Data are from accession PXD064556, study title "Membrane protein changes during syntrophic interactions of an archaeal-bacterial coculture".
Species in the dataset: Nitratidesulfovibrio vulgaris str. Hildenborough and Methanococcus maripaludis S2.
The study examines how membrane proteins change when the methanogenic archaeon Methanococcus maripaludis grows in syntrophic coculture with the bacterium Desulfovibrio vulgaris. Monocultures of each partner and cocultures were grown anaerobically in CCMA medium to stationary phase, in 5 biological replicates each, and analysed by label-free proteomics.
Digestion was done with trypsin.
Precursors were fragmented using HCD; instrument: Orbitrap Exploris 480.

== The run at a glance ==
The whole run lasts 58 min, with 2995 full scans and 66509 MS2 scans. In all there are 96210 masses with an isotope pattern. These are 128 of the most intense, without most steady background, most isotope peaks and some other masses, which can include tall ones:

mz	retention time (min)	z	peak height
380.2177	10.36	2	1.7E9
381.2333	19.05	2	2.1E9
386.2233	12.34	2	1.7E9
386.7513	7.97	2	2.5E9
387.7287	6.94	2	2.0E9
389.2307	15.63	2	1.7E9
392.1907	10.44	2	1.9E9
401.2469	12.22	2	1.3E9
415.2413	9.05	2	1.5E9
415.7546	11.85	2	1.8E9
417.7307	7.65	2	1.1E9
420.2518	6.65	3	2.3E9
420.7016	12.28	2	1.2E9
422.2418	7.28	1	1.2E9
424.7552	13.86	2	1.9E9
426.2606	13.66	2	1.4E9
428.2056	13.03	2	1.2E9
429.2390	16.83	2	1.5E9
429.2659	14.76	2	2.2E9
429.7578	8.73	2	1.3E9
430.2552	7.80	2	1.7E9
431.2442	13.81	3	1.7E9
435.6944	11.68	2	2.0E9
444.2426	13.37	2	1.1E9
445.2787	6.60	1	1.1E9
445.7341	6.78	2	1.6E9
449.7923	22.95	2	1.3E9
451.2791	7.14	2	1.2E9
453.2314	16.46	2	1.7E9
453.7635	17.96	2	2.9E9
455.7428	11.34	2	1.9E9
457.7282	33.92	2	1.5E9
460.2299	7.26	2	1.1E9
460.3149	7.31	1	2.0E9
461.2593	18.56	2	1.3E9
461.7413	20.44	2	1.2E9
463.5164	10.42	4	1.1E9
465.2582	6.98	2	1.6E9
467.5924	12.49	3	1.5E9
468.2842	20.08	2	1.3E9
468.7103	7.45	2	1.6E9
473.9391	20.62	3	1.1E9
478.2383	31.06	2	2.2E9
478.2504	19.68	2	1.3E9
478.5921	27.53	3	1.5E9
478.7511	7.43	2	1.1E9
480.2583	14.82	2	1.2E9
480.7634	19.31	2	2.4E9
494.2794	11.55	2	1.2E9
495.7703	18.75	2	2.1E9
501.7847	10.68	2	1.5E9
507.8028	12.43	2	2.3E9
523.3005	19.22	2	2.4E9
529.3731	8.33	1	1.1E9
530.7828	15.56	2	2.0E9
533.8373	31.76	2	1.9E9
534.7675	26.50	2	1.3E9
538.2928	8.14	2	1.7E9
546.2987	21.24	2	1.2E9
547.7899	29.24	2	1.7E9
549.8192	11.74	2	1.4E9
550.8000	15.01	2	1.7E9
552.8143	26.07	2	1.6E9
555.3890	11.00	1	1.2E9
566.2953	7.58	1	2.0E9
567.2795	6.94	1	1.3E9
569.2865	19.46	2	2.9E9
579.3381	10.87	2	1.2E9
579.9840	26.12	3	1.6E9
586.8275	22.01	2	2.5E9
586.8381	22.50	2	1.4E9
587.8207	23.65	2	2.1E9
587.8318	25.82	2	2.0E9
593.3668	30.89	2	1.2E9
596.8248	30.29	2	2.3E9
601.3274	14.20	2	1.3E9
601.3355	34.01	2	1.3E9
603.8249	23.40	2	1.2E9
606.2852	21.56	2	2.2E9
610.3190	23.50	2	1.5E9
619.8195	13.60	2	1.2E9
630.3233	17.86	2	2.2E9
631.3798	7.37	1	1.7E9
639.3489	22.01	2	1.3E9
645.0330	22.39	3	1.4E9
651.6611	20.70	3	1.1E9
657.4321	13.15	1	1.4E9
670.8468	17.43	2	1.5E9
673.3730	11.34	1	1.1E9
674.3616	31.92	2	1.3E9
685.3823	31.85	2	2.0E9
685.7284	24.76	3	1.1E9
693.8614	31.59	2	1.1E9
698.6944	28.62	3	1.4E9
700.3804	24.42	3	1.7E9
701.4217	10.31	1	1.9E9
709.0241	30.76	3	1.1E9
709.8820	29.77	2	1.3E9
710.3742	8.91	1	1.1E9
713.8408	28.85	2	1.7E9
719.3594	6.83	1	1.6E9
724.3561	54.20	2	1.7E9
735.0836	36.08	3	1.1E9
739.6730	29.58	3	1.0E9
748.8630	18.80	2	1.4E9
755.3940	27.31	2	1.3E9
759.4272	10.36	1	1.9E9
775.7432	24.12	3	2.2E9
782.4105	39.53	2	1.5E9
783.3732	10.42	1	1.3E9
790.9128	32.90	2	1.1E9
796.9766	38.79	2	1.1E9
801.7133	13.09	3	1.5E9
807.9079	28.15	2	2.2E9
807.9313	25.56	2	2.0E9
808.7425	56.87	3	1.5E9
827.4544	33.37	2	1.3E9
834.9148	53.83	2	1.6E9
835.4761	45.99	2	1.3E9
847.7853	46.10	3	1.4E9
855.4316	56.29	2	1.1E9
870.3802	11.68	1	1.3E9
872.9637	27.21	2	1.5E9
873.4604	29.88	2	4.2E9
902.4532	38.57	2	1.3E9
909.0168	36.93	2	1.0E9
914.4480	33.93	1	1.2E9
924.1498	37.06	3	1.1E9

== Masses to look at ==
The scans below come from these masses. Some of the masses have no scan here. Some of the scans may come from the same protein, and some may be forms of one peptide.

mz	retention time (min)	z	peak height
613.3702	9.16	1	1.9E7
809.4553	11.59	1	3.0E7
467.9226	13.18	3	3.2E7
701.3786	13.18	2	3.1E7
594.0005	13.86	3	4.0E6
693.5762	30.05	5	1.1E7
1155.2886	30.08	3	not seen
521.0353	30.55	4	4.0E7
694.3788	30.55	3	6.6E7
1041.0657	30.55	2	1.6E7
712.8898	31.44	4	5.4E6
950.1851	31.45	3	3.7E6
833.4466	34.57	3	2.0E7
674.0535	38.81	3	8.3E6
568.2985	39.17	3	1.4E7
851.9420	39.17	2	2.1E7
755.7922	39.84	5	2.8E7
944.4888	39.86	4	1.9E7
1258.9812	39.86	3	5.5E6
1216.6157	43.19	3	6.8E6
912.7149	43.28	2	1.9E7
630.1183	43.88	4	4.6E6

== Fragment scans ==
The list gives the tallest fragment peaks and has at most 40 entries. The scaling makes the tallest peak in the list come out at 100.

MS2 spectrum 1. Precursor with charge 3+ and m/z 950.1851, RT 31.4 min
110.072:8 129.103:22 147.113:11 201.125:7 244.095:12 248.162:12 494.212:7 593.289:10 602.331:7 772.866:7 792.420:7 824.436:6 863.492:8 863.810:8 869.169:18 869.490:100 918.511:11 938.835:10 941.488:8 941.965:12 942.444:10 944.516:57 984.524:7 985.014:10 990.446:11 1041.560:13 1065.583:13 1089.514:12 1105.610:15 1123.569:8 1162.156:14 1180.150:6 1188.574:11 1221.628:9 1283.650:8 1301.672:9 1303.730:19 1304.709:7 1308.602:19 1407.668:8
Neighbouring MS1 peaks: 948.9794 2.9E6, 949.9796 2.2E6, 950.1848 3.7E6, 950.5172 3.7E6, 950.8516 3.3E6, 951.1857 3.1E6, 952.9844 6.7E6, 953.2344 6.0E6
Candidates, best first: {"QDPSVIKLHKDSINAHFDILSELTK": "90%"}
Source protein: DUF2193 domain-containing protein (MMP0961, Q6LYM9, Methanococcus maripaludis)
Fragment assignments:
147.11 → y1+
248.16 → y2+
918.51 → y8+
1065.58 → y9+
984.52 → y17++
244.10 → b2+
129.10 → y1-H2O+
863.49 → b8-H2O+
944.52 → parent-NH3+++
110.07 → immonium H

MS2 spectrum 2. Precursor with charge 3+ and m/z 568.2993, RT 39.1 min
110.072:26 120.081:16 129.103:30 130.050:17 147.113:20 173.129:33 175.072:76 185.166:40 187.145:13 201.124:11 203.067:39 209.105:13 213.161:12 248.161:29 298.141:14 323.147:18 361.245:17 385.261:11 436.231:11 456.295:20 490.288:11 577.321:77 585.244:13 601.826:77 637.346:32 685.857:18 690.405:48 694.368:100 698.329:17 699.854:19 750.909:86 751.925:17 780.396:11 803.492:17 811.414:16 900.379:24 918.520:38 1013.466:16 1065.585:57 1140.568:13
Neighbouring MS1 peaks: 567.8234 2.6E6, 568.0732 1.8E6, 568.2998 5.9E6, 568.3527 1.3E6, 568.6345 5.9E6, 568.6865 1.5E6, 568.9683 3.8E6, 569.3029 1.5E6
Against scan 1, the neutral mass is about 1145.66 Da lighter. Shared peaks include that scan's y1+, y2+, y8+ and y9+.
Candidates, best first: {"DSINAHFDILSELTK": "99%"}
Source protein: DUF2193 domain-containing protein (MMP0961, Q6LYM9, Methanococcus maripaludis)
Fragment assignments:
147.11 → y1+
248.16 → y2+
361.25 → y3+
490.29 → y4+
577.32 → y5+
690.41 → y6+
803.49 → y7+
918.52 → y8+
1065.59 → y9+
601.83 → y10++
637.35 → y11++
694.37 → y12++
750.91 → y13++
203.07 → b2+
1013.47 → b9+
129.10 → y1-H2O+
685.86 → y12-NH3++
298.14 → b3-H2O+
175.07 → a2+
173.13 → internal-SI-CO
201.12 → internal-SI
209.11 → internal-AH
323.15 → internal-NAH
436.23 → internal-INAH
110.07 → immonium H
120.08 → immonium F

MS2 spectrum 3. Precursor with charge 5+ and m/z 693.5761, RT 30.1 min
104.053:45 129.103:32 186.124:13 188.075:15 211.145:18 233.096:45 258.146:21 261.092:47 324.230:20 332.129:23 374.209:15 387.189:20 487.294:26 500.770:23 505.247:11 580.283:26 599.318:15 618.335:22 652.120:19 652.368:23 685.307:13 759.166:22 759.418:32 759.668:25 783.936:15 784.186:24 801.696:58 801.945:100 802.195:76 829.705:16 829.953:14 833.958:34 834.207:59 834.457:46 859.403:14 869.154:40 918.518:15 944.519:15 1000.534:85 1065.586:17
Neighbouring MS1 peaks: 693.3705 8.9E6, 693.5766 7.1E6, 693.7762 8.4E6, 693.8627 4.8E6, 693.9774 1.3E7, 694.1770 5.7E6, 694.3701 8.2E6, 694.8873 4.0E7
Relative to scan 1, this peptide measures about 615.31 Da heavier. Recurring here: that scan's y8+ and y9+. Shifted by that mass: scan 1's b2+ to 859.40 (b8+ here).
Candidates, best first: {"MEAVGKQDPSVIKLHKDSINAHFDILSELTK": "60%"}
Source protein: DUF2193 domain-containing protein (MMP0961, Q6LYM9, Methanococcus maripaludis), if the peptide is right
Fragment assignments:
918.52 → y8+
1065.59 → y9+
869.15 → y23+++
261.09 → b2+
332.13 → b3+
859.40 → b8+
129.10 → y1-H2O+
233.10 → a2+
104.05 → immonium M

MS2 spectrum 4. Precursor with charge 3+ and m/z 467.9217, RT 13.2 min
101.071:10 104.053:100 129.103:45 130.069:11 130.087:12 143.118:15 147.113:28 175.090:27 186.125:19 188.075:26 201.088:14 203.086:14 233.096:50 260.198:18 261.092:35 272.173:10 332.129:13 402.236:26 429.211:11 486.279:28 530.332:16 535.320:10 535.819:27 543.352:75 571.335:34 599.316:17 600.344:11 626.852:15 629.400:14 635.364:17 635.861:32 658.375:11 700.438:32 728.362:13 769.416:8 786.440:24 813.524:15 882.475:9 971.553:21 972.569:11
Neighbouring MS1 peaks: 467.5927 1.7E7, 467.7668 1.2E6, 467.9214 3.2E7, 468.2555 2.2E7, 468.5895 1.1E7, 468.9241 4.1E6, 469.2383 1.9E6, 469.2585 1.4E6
Candidates, best first: {"MEAVGKQDPSVIK": "99%"}
Source protein: DUF2193 domain-containing protein (MMP0961, Q6LYM9, Methanococcus maripaludis)
Fragment assignments:
147.11 → y1+
260.20 → y2+
543.35 → y5+
658.38 → y6+
786.44 → y7+
971.55 → y9+
486.28 → y9++
535.82 → y10++
571.34 → y11++
635.86 → y12++
261.09 → b2+
332.13 → b3+
129.10 → y1-H2O+
130.09 → y1-NH3+
769.42 → y7-NH3+
626.85 → y12-H2O++
233.10 → a2+
186.13 → internal-GK
201.09 → internal-EA
429.21 → internal-GKQD
101.07 → immonium Q
104.05 → immonium M
Probable co-eluting peptide: MAEGAQLAVKPSAK (3+, m/z 467.59): b2+ 203.09, y4+ 402.24, y5+ 530.33, y6+ 629.40, y7+ 700.44, y8+ 813.52

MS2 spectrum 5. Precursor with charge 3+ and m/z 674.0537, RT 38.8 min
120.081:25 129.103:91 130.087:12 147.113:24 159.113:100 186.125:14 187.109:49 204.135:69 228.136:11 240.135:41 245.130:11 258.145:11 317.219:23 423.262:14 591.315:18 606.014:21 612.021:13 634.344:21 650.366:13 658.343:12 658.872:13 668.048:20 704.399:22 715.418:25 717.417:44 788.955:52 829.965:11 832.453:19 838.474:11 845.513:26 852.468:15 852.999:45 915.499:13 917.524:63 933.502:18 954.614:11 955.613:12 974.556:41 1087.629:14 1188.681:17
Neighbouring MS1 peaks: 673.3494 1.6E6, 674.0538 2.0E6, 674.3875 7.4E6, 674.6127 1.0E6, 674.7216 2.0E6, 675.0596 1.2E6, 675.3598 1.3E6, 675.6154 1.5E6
Candidates, best first: {"SVEKFIQTIEKSEALIGK": "99%"}
Source protein: DUF2193 domain-containing protein (MMP0961, Q6LYM9, Methanococcus maripaludis)
Fragment assignments:
147.11 → y1+
204.14 → y2+
317.22 → y3+
159.11 → y3++
717.42 → y7+
845.51 → y8+
423.26 → y8++
974.56 → y9+
1087.63 → y10+
1188.68 → y11+
658.87 → y12++
715.42 → y13++
788.96 → y14++
853.00 → y15++
917.52 → y16++
612.02 → y16+++
187.11 → b2+
591.32 → b5+
704.40 → b6+
832.45 → b7+
933.50 → b8+
852.47 → b15++
129.10 → y1-H2O+
130.09 → y1-NH3+
186.13 → y2-H2O+
650.37 → y12-NH3++
915.50 → b8-H2O+
668.05 → parent-H2O+++
240.14 → internal-EK-H2O
258.15 → internal-EK
120.08 → immonium F

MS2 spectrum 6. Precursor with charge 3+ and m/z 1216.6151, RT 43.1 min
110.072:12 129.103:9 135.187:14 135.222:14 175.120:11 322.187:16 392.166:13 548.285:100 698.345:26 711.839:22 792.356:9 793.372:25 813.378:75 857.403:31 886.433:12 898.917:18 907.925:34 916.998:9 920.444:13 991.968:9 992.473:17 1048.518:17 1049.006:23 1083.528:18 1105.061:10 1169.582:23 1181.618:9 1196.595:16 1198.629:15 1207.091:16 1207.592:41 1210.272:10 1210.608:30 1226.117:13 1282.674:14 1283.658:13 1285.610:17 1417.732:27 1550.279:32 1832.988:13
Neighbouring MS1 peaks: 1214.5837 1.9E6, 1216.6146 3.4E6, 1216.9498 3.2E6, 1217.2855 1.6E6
Candidates, best first: {"TVRPEDDPFVEHYQTPAILEILYKEDPEFR as its M+1 isotope": "99%"}
Source protein: DUF2193 domain-containing protein (MMP0961, Q6LYM9, Methanococcus maripaludis)
Fragment assignments:
175.12 → y1+
322.19 → y2+
548.29 → y4+
792.36 → y6+
920.44 → y7+
1083.53 → y8+
1196.60 → y9+
1832.99 → y15+
917.00 → y15++
1181.62 → y19++
1417.73 → y23++
698.35 → b6+
813.38 → b7+
1285.61 → b11+
711.84 → b12++
793.37 → b13++
857.40 → b14++
907.93 → b15++
991.97 → b17++
1048.52 → b18++
1105.06 → b19++
1169.58 → b20++
1226.12 → b21++
1282.67 → b22++
1550.28 → b26++
898.92 → b15-H2O++
1210.27 → parent-H2O+++
1210.61 → parent-NH3+++
110.07 → immonium H
992.47 → b17++ isotope

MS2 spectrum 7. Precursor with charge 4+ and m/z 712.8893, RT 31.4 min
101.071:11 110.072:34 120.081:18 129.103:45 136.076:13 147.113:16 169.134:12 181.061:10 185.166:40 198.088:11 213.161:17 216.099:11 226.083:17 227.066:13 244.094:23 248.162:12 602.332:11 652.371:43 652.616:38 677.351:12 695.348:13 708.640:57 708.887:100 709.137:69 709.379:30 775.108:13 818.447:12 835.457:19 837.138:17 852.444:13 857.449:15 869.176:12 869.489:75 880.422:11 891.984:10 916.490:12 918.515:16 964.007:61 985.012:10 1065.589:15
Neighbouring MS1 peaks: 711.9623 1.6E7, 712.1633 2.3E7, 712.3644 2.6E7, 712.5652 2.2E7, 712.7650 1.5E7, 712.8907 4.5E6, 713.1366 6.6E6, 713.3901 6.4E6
Same neutral mass as scan 1, in a different charge state and at about the same time. The peaks in common include scan 1's b2+, y1+, y2+, y8+ and y9+.
Candidates, best first: {"QDPSVIKLHKDSINAHFDILSELTK": "60%"}
Source protein: DUF2193 domain-containing protein (MMP0961, Q6LYM9, Methanococcus maripaludis), if the peptide is right
Fragment assignments:
147.11 → y1+
248.16 → y2+
918.52 → y8+
1065.59 → y9+
244.09 → b2+
129.10 → y1-H2O+
226.08 → b2-H2O+
227.07 → b2-NH3+
101.07 → a1+
216.10 → a2+
110.07 → immonium H
120.08 → immonium F

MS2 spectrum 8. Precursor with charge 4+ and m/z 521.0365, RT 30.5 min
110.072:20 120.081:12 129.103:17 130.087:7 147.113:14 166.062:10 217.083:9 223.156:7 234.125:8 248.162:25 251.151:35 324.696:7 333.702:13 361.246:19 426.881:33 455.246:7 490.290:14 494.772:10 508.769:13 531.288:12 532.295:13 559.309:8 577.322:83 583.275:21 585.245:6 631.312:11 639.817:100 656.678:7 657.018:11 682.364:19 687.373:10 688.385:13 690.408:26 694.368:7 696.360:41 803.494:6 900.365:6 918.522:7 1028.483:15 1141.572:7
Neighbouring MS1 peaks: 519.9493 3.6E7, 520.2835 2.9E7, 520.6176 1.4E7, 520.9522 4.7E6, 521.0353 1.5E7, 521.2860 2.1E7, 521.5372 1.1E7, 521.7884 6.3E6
Relative to scan 2, this peptide measures about 378.24 Da heavier. The peaks in common include scan 2's y2+, y3+, y4+, y5+, y6+, y7+, y8+ and y12++.
Candidates, best first: {"LHKDSINAHFDILSELTK": "99%"}
Source protein: DUF2193 domain-containing protein (MMP0961, Q6LYM9, Methanococcus maripaludis)
Fragment assignments:
147.11 → y1+
248.16 → y2+
361.25 → y3+
490.29 → y4+
577.32 → y5+
690.41 → y6+
803.49 → y7+
918.52 → y8+
694.37 → y12++
656.68 → y17+++
251.15 → b2+
508.77 → b9++
639.82 → b11++
426.88 → b11+++
696.36 → b12++
129.10 → y1-H2O+
130.09 → y1-NH3+
559.31 → y5-H2O+
223.16 → a2+
217.08 → internal-SE
110.07 → immonium H
120.08 → immonium F
657.02 → y17+++ isotope

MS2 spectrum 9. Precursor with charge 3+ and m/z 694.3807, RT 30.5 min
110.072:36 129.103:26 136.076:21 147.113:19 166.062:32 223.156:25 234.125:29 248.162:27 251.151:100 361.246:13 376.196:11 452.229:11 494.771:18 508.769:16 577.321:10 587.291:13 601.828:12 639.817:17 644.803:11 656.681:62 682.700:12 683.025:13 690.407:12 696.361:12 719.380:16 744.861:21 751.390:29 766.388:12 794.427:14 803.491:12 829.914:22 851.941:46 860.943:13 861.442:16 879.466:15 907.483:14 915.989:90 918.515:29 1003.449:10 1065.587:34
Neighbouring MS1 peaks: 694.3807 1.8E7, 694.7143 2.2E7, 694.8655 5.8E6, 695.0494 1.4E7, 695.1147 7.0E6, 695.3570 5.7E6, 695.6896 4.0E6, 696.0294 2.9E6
The same neutral mass as scan 8, in a different charge state and at about the same time. The peaks in common include that scan's y1+, y2+, y3+, y5+, y6+, y7+, y8+ and y17+++.
Candidates, best first: {"LHKDSINAHFDILSELTK": "99%"}
Source protein: DUF2193 domain-containing protein (MMP0961, Q6LYM9, Methanococcus maripaludis)
Fragment assignments:
147.11 → y1+
248.16 → y2+
361.25 → y3+
577.32 → y5+
690.41 → y6+
803.49 → y7+
918.52 → y8+
1065.59 → y9+
601.83 → y10++
794.43 → y14++
851.94 → y15++
915.99 → y16++
656.68 → y17+++
251.15 → b2+
879.47 → b8+
508.77 → b9++
639.82 → b11++
696.36 → b12++
860.94 → b15++
129.10 → y1-H2O+
907.48 → y16-NH3++
223.16 → a2+
110.07 → immonium H
861.44 → b15++ isotope

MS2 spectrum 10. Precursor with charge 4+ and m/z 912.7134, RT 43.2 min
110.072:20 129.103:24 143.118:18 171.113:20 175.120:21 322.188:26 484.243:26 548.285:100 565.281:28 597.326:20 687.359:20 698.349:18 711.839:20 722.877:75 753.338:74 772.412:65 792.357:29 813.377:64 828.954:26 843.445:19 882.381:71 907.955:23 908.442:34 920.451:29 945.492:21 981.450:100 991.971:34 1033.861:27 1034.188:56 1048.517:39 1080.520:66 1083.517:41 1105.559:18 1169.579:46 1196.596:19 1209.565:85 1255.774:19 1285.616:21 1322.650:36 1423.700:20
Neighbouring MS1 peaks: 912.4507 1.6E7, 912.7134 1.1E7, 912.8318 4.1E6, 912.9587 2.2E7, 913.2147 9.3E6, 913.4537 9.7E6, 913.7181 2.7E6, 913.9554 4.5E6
Candidates, best first: {"TVRPEDDPFVEHYQTPAILEILYKEDPEFR as its M+1 isotope": "90%"}
Source protein: DUF2193 domain-containing protein (MMP0961, Q6LYM9, Methanococcus maripaludis)
Fragment assignments:
175.12 → y1+
322.19 → y2+
548.29 → y4+
792.36 → y6+
920.45 → y7+
1083.52 → y8+
1196.60 → y9+
945.49 → y23+++
698.35 → b6+
813.38 → b7+
1285.62 → b11+
711.84 → b12++
991.97 → b17++
1048.52 → b18++
1169.58 → b20++
1033.86 → b26+++
907.96 → parent-H2O++++
110.07 → immonium H
1034.19 → b26+++ isotope

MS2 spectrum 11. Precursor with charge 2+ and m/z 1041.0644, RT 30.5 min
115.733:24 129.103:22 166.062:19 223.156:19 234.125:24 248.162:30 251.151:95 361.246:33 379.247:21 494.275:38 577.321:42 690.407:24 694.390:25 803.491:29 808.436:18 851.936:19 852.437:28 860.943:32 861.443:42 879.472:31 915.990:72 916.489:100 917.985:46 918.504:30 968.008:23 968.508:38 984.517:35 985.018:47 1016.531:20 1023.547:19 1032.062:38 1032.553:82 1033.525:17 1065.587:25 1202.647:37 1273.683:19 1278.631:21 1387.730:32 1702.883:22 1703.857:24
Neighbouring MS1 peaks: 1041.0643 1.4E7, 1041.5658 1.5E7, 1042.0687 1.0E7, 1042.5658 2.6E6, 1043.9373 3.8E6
Same neutral mass as scan 8, in a different charge state and at about the same time. Recurring here: that scan's b2+, y2+, y3+, y5+, y6+ and y7+.
Candidates, best first: {"LHKDSINAHFDILSELTK": "99%"}
Source protein: DUF2193 domain-containing protein (MMP0961, Q6LYM9, Methanococcus maripaludis)
Fragment assignments:
248.16 → y2+
361.25 → y3+
577.32 → y5+
690.41 → y6+
803.49 → y7+
1065.59 → y9+
1202.65 → y10+
1273.68 → y11+
1387.73 → y12+
1702.88 → y15+
851.94 → y15++
915.99 → y16++
984.52 → y17++
251.15 → b2+
379.25 → b3+
494.28 → b4+
694.39 → b6+
808.44 → b7+
879.47 → b8+
1016.53 → b9+
1278.63 → b11+
860.94 → b15++
968.01 → b17++
129.10 → y1-H2O+
1703.86 → b15-NH3+
223.16 → a2+
1032.06 → parent-H2O++
1032.55 → parent-NH3++
852.44 → y15++ isotope
861.44 → b15++ isotope
916.49 → y16++ isotope
968.51 → b17++ isotope
985.02 → y17++ isotope

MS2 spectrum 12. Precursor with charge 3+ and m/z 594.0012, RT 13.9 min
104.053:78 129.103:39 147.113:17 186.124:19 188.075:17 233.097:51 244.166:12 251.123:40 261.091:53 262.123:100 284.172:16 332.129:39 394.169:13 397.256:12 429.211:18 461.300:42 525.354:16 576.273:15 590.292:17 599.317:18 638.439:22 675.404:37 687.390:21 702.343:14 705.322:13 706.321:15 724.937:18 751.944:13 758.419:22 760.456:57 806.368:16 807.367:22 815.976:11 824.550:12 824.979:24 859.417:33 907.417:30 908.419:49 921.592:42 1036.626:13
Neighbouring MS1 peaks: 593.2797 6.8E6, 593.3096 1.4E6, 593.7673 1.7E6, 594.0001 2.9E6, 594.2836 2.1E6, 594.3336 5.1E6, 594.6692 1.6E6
Against scan 4, the neutral mass is about 378.24 Da heavier. Recurring here: scan 4's b2+, b3+ and y1+. Shifted by that mass, divided by the ion's charge: that scan's y2+ to 638.44 (y5+ here), y5+ to 921.59 (y8+ here), y6+ to 1036.63 (y9+ here), y9++ to 675.40 (y12++ here), y10++ to 724.94 (y13++ here).
Candidates, best first: {"MEAVGKQDPSVIKLHK": "99%"}
Source protein: DUF2193 domain-containing protein (MMP0961, Q6LYM9, Methanococcus maripaludis)
Fragment assignments:
147.11 → y1+
284.17 → y2+
397.26 → y3+
525.35 → y4+
638.44 → y5+
824.55 → y7+
921.59 → y8+
461.30 → y8++
1036.63 → y9+
675.40 → y12++
724.94 → y13++
760.46 → y14++
824.98 → y15++
261.09 → b2+
332.13 → b3+
129.10 → y1-H2O+
751.94 → y14-NH3++
815.98 → y15-H2O++
233.10 → a2+
186.12 → internal-GK
429.21 → internal-GKQD
104.05 → immonium M

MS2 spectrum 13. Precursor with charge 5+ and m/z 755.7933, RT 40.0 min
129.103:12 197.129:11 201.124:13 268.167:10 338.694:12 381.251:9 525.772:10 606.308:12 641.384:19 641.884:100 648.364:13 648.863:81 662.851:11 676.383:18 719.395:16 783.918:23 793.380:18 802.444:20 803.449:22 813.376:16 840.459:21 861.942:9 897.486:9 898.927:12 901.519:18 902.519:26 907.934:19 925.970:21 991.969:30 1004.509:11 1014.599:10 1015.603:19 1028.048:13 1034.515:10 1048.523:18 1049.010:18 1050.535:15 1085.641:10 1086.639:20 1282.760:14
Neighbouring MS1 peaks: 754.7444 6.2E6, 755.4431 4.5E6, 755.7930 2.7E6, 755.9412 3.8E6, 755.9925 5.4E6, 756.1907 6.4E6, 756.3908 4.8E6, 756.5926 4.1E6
Candidates, best first: {"TVRPEDDPFVEHYQTPAILEILYKEDPEFRK": "90%"}
Source protein: DUF2193 domain-containing protein (MMP0961, Q6LYM9, Methanococcus maripaludis)
Fragment assignments:
676.38 → y5+
338.69 → y5++
606.31 → y9++
662.85 → y10++
719.40 → y11++
783.92 → y12++
840.46 → y13++
201.12 → b2+
813.38 → b7+
793.38 → b13++
907.93 → b15++
991.97 → b17++
129.10 → y1-H2O+
898.93 → b15-H2O++
Probable co-eluting peptide: EVPVALVETAIVGGR (2+, m/z 755.44): y8+ 802.44, y9+ 901.52, y10+ 1014.60, y11+ 1085.64

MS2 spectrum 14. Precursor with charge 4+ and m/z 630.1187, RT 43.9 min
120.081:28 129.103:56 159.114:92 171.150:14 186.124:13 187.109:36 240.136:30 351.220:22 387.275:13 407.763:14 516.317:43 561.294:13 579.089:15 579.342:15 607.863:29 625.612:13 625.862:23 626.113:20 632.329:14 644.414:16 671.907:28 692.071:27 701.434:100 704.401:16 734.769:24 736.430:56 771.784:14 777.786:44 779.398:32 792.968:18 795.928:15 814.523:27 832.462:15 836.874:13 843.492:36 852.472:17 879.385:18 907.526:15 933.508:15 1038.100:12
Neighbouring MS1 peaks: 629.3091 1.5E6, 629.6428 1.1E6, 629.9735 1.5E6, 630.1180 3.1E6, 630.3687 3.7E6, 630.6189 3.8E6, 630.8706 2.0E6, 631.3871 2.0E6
Against scan 5, this peptide measures about 497.31 Da heavier. Recurring here: that scan's b2+, b6+, b7+, b8+ and b15++. Moved by the same mass, divided by the ion's charge: scan 5's y1+ to 644.41 (y5+ here), y2+ to 701.43 (y6+ here), y3+ to 814.52 (y7+ here), y3++ to 407.76 (y7++ here), y8++ to 671.91 (y12++ here).
Candidates, best first: {"SVEKFIQTIEKSEALIGKEVLR": "99%"}
Source protein: DUF2193 domain-containing protein (MMP0961, Q6LYM9, Methanococcus maripaludis)
Fragment assignments:
387.28 → y3+
516.32 → y4+
644.41 → y5+
701.43 → y6+
351.22 → y6++
814.52 → y7+
407.76 → y7++
607.86 → y11++
671.91 → y12++
736.43 → y13++
792.97 → y14++
843.49 → y15++
907.53 → y16++
692.07 → y18+++
734.77 → y19+++
777.79 → y20+++
187.11 → b2+
704.40 → b6+
832.46 → b7+
933.51 → b8+
795.93 → b14++
852.47 → b15++
159.11 → a2+
625.61 → parent-H2O++++
625.86 → parent-NH3++++
186.12 → internal-GK
120.08 → immonium F
626.11 → parent-NH3++++ isotope

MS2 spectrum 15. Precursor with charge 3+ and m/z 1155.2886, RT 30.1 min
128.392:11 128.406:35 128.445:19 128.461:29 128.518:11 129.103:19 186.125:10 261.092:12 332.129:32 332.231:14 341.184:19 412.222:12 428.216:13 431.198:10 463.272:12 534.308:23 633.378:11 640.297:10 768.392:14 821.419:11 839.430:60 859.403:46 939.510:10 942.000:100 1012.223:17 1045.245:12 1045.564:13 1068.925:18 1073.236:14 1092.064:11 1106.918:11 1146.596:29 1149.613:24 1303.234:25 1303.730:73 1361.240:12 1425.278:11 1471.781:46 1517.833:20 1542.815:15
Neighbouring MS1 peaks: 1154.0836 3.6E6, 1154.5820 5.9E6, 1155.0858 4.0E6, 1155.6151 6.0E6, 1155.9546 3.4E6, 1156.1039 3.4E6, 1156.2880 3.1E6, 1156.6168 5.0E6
Compared with scan 12, this peptide measures about 1683.86 Da heavier. Shared peaks include that scan's b2+ and b3+. Moved by the same mass, divided by the ion's charge: scan 12's y8++ to 1303.23 (y23++ here).
Candidates, best first: {"MEAVGKQDPSVIKLHKDSINAHFDILSELTK": "60%"}
Source protein: DUF2193 domain-containing protein (MMP0961, Q6LYM9, Methanococcus maripaludis), if the peptide is right
Fragment assignments:
1303.23 → y23++
261.09 → b2+
332.13 → b3+
431.20 → b4+
859.40 → b8+
129.10 → y1-H2O+
1149.61 → parent-NH3+++
1303.73 → y23++ isotope
Probable co-eluting peptide: AAGLDPDKAPANWQELVAMGKK (2+, m/z 1155.61): y3+ 332.23, b5+ 428.22, y4+ 463.27, y5+ 534.31, y6+ 633.38, b7+ 640.30, b8+ 768.39, b9+ 839.43, y13+ 1471.78, y14+ 1542.82

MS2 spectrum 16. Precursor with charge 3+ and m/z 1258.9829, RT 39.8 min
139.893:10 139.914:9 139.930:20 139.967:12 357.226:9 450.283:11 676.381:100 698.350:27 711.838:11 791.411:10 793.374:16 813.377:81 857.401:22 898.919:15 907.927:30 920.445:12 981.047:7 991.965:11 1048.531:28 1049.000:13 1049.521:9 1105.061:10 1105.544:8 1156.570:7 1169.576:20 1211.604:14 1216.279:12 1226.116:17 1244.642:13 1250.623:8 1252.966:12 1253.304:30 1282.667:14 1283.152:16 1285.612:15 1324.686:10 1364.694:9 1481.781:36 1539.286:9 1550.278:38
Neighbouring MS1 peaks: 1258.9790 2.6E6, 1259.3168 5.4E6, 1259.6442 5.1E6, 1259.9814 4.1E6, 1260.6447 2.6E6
The same neutral mass as scan 13, in a different charge state and at about the same time. Shared peaks include scan 13's b7+, b13++, b15++, b17++ and y5+.
Candidates, best first: {"TVRPEDDPFVEHYQTPAILEILYKEDPEFRK": "99%"}
Source protein: DUF2193 domain-containing protein (MMP0961, Q6LYM9, Methanococcus maripaludis)
Fragment assignments:
450.28 → y3+
676.38 → y5+
791.41 → y6+
920.45 → y7+
1211.60 → y9+
1324.69 → y10+
981.05 → y16++
1481.78 → y24++
1539.29 → y25++
357.23 → b3+
698.35 → b6+
813.38 → b7+
1156.57 → b10+
1285.61 → b11+
711.84 → b12++
793.37 → b13++
857.40 → b14++
907.93 → b15++
991.97 → b17++
1105.06 → b19++
1169.58 → b20++
1226.12 → b21++
1282.67 → b22++
1550.28 → b26++
898.92 → b15-H2O++
1252.97 → parent-H2O+++
1253.30 → parent-NH3+++

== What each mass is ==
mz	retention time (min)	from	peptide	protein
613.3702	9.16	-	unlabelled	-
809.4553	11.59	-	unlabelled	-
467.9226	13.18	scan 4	MEAVGKQDPSVIK	DUF2193 domain-containing protein (Q6LYM9)
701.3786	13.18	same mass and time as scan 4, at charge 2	MEAVGKQDPSVIK	DUF2193 domain-containing protein (Q6LYM9)
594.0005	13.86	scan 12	MEAVGKQDPSVIKLHK	DUF2193 domain-containing protein (Q6LYM9)
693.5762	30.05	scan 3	MEAVGKQDPSVIKLHKDSINAHFDILSELTK (uncertain)	DUF2193 domain-containing protein (Q6LYM9), if the peptide is right
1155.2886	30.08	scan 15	MEAVGKQDPSVIKLHKDSINAHFDILSELTK (uncertain)	DUF2193 domain-containing protein (Q6LYM9), if the peptide is right
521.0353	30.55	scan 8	LHKDSINAHFDILSELTK	DUF2193 domain-containing protein (Q6LYM9)
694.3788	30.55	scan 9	LHKDSINAHFDILSELTK	DUF2193 domain-containing protein (Q6LYM9)
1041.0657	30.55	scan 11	LHKDSINAHFDILSELTK	DUF2193 domain-containing protein (Q6LYM9)
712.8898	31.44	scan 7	QDPSVIKLHKDSINAHFDILSELTK (uncertain)	DUF2193 domain-containing protein (Q6LYM9), if the peptide is right
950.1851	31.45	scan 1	QDPSVIKLHKDSINAHFDILSELTK	DUF2193 domain-containing protein (Q6LYM9)
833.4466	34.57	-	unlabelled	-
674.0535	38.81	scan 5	SVEKFIQTIEKSEALIGK	DUF2193 domain-containing protein (Q6LYM9)
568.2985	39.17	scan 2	DSINAHFDILSELTK	DUF2193 domain-containing protein (Q6LYM9)
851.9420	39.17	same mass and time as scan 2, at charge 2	DSINAHFDILSELTK	DUF2193 domain-containing protein (Q6LYM9)
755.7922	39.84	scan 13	TVRPEDDPFVEHYQTPAILEILYKEDPEFRK	DUF2193 domain-containing protein (Q6LYM9)
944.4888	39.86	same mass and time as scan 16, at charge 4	TVRPEDDPFVEHYQTPAILEILYKEDPEFRK	DUF2193 domain-containing protein (Q6LYM9)
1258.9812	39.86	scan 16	TVRPEDDPFVEHYQTPAILEILYKEDPEFRK	DUF2193 domain-containing protein (Q6LYM9)
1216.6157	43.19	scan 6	TVRPEDDPFVEHYQTPAILEILYKEDPEFR as its M+1 isotope	DUF2193 domain-containing protein (Q6LYM9)
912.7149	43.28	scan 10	TVRPEDDPFVEHYQTPAILEILYKEDPEFR as its M+1 isotope	DUF2193 domain-containing protein (Q6LYM9)
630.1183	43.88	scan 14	SVEKFIQTIEKSEALIGKEVLR	DUF2193 domain-containing protein (Q6LYM9)

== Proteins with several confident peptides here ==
- Scans 1, 2, 4, 5, 6, 8, 9, 10, 11, 12, 13, 14 and 16: 9 peptides of DUF2193 domain-containing protein (MMP0961, Q6LYM9, Methanococcus maripaludis). These scans cover residues 46-129 of its 499 residues. Scans 3, 7 and 15 may belong here too.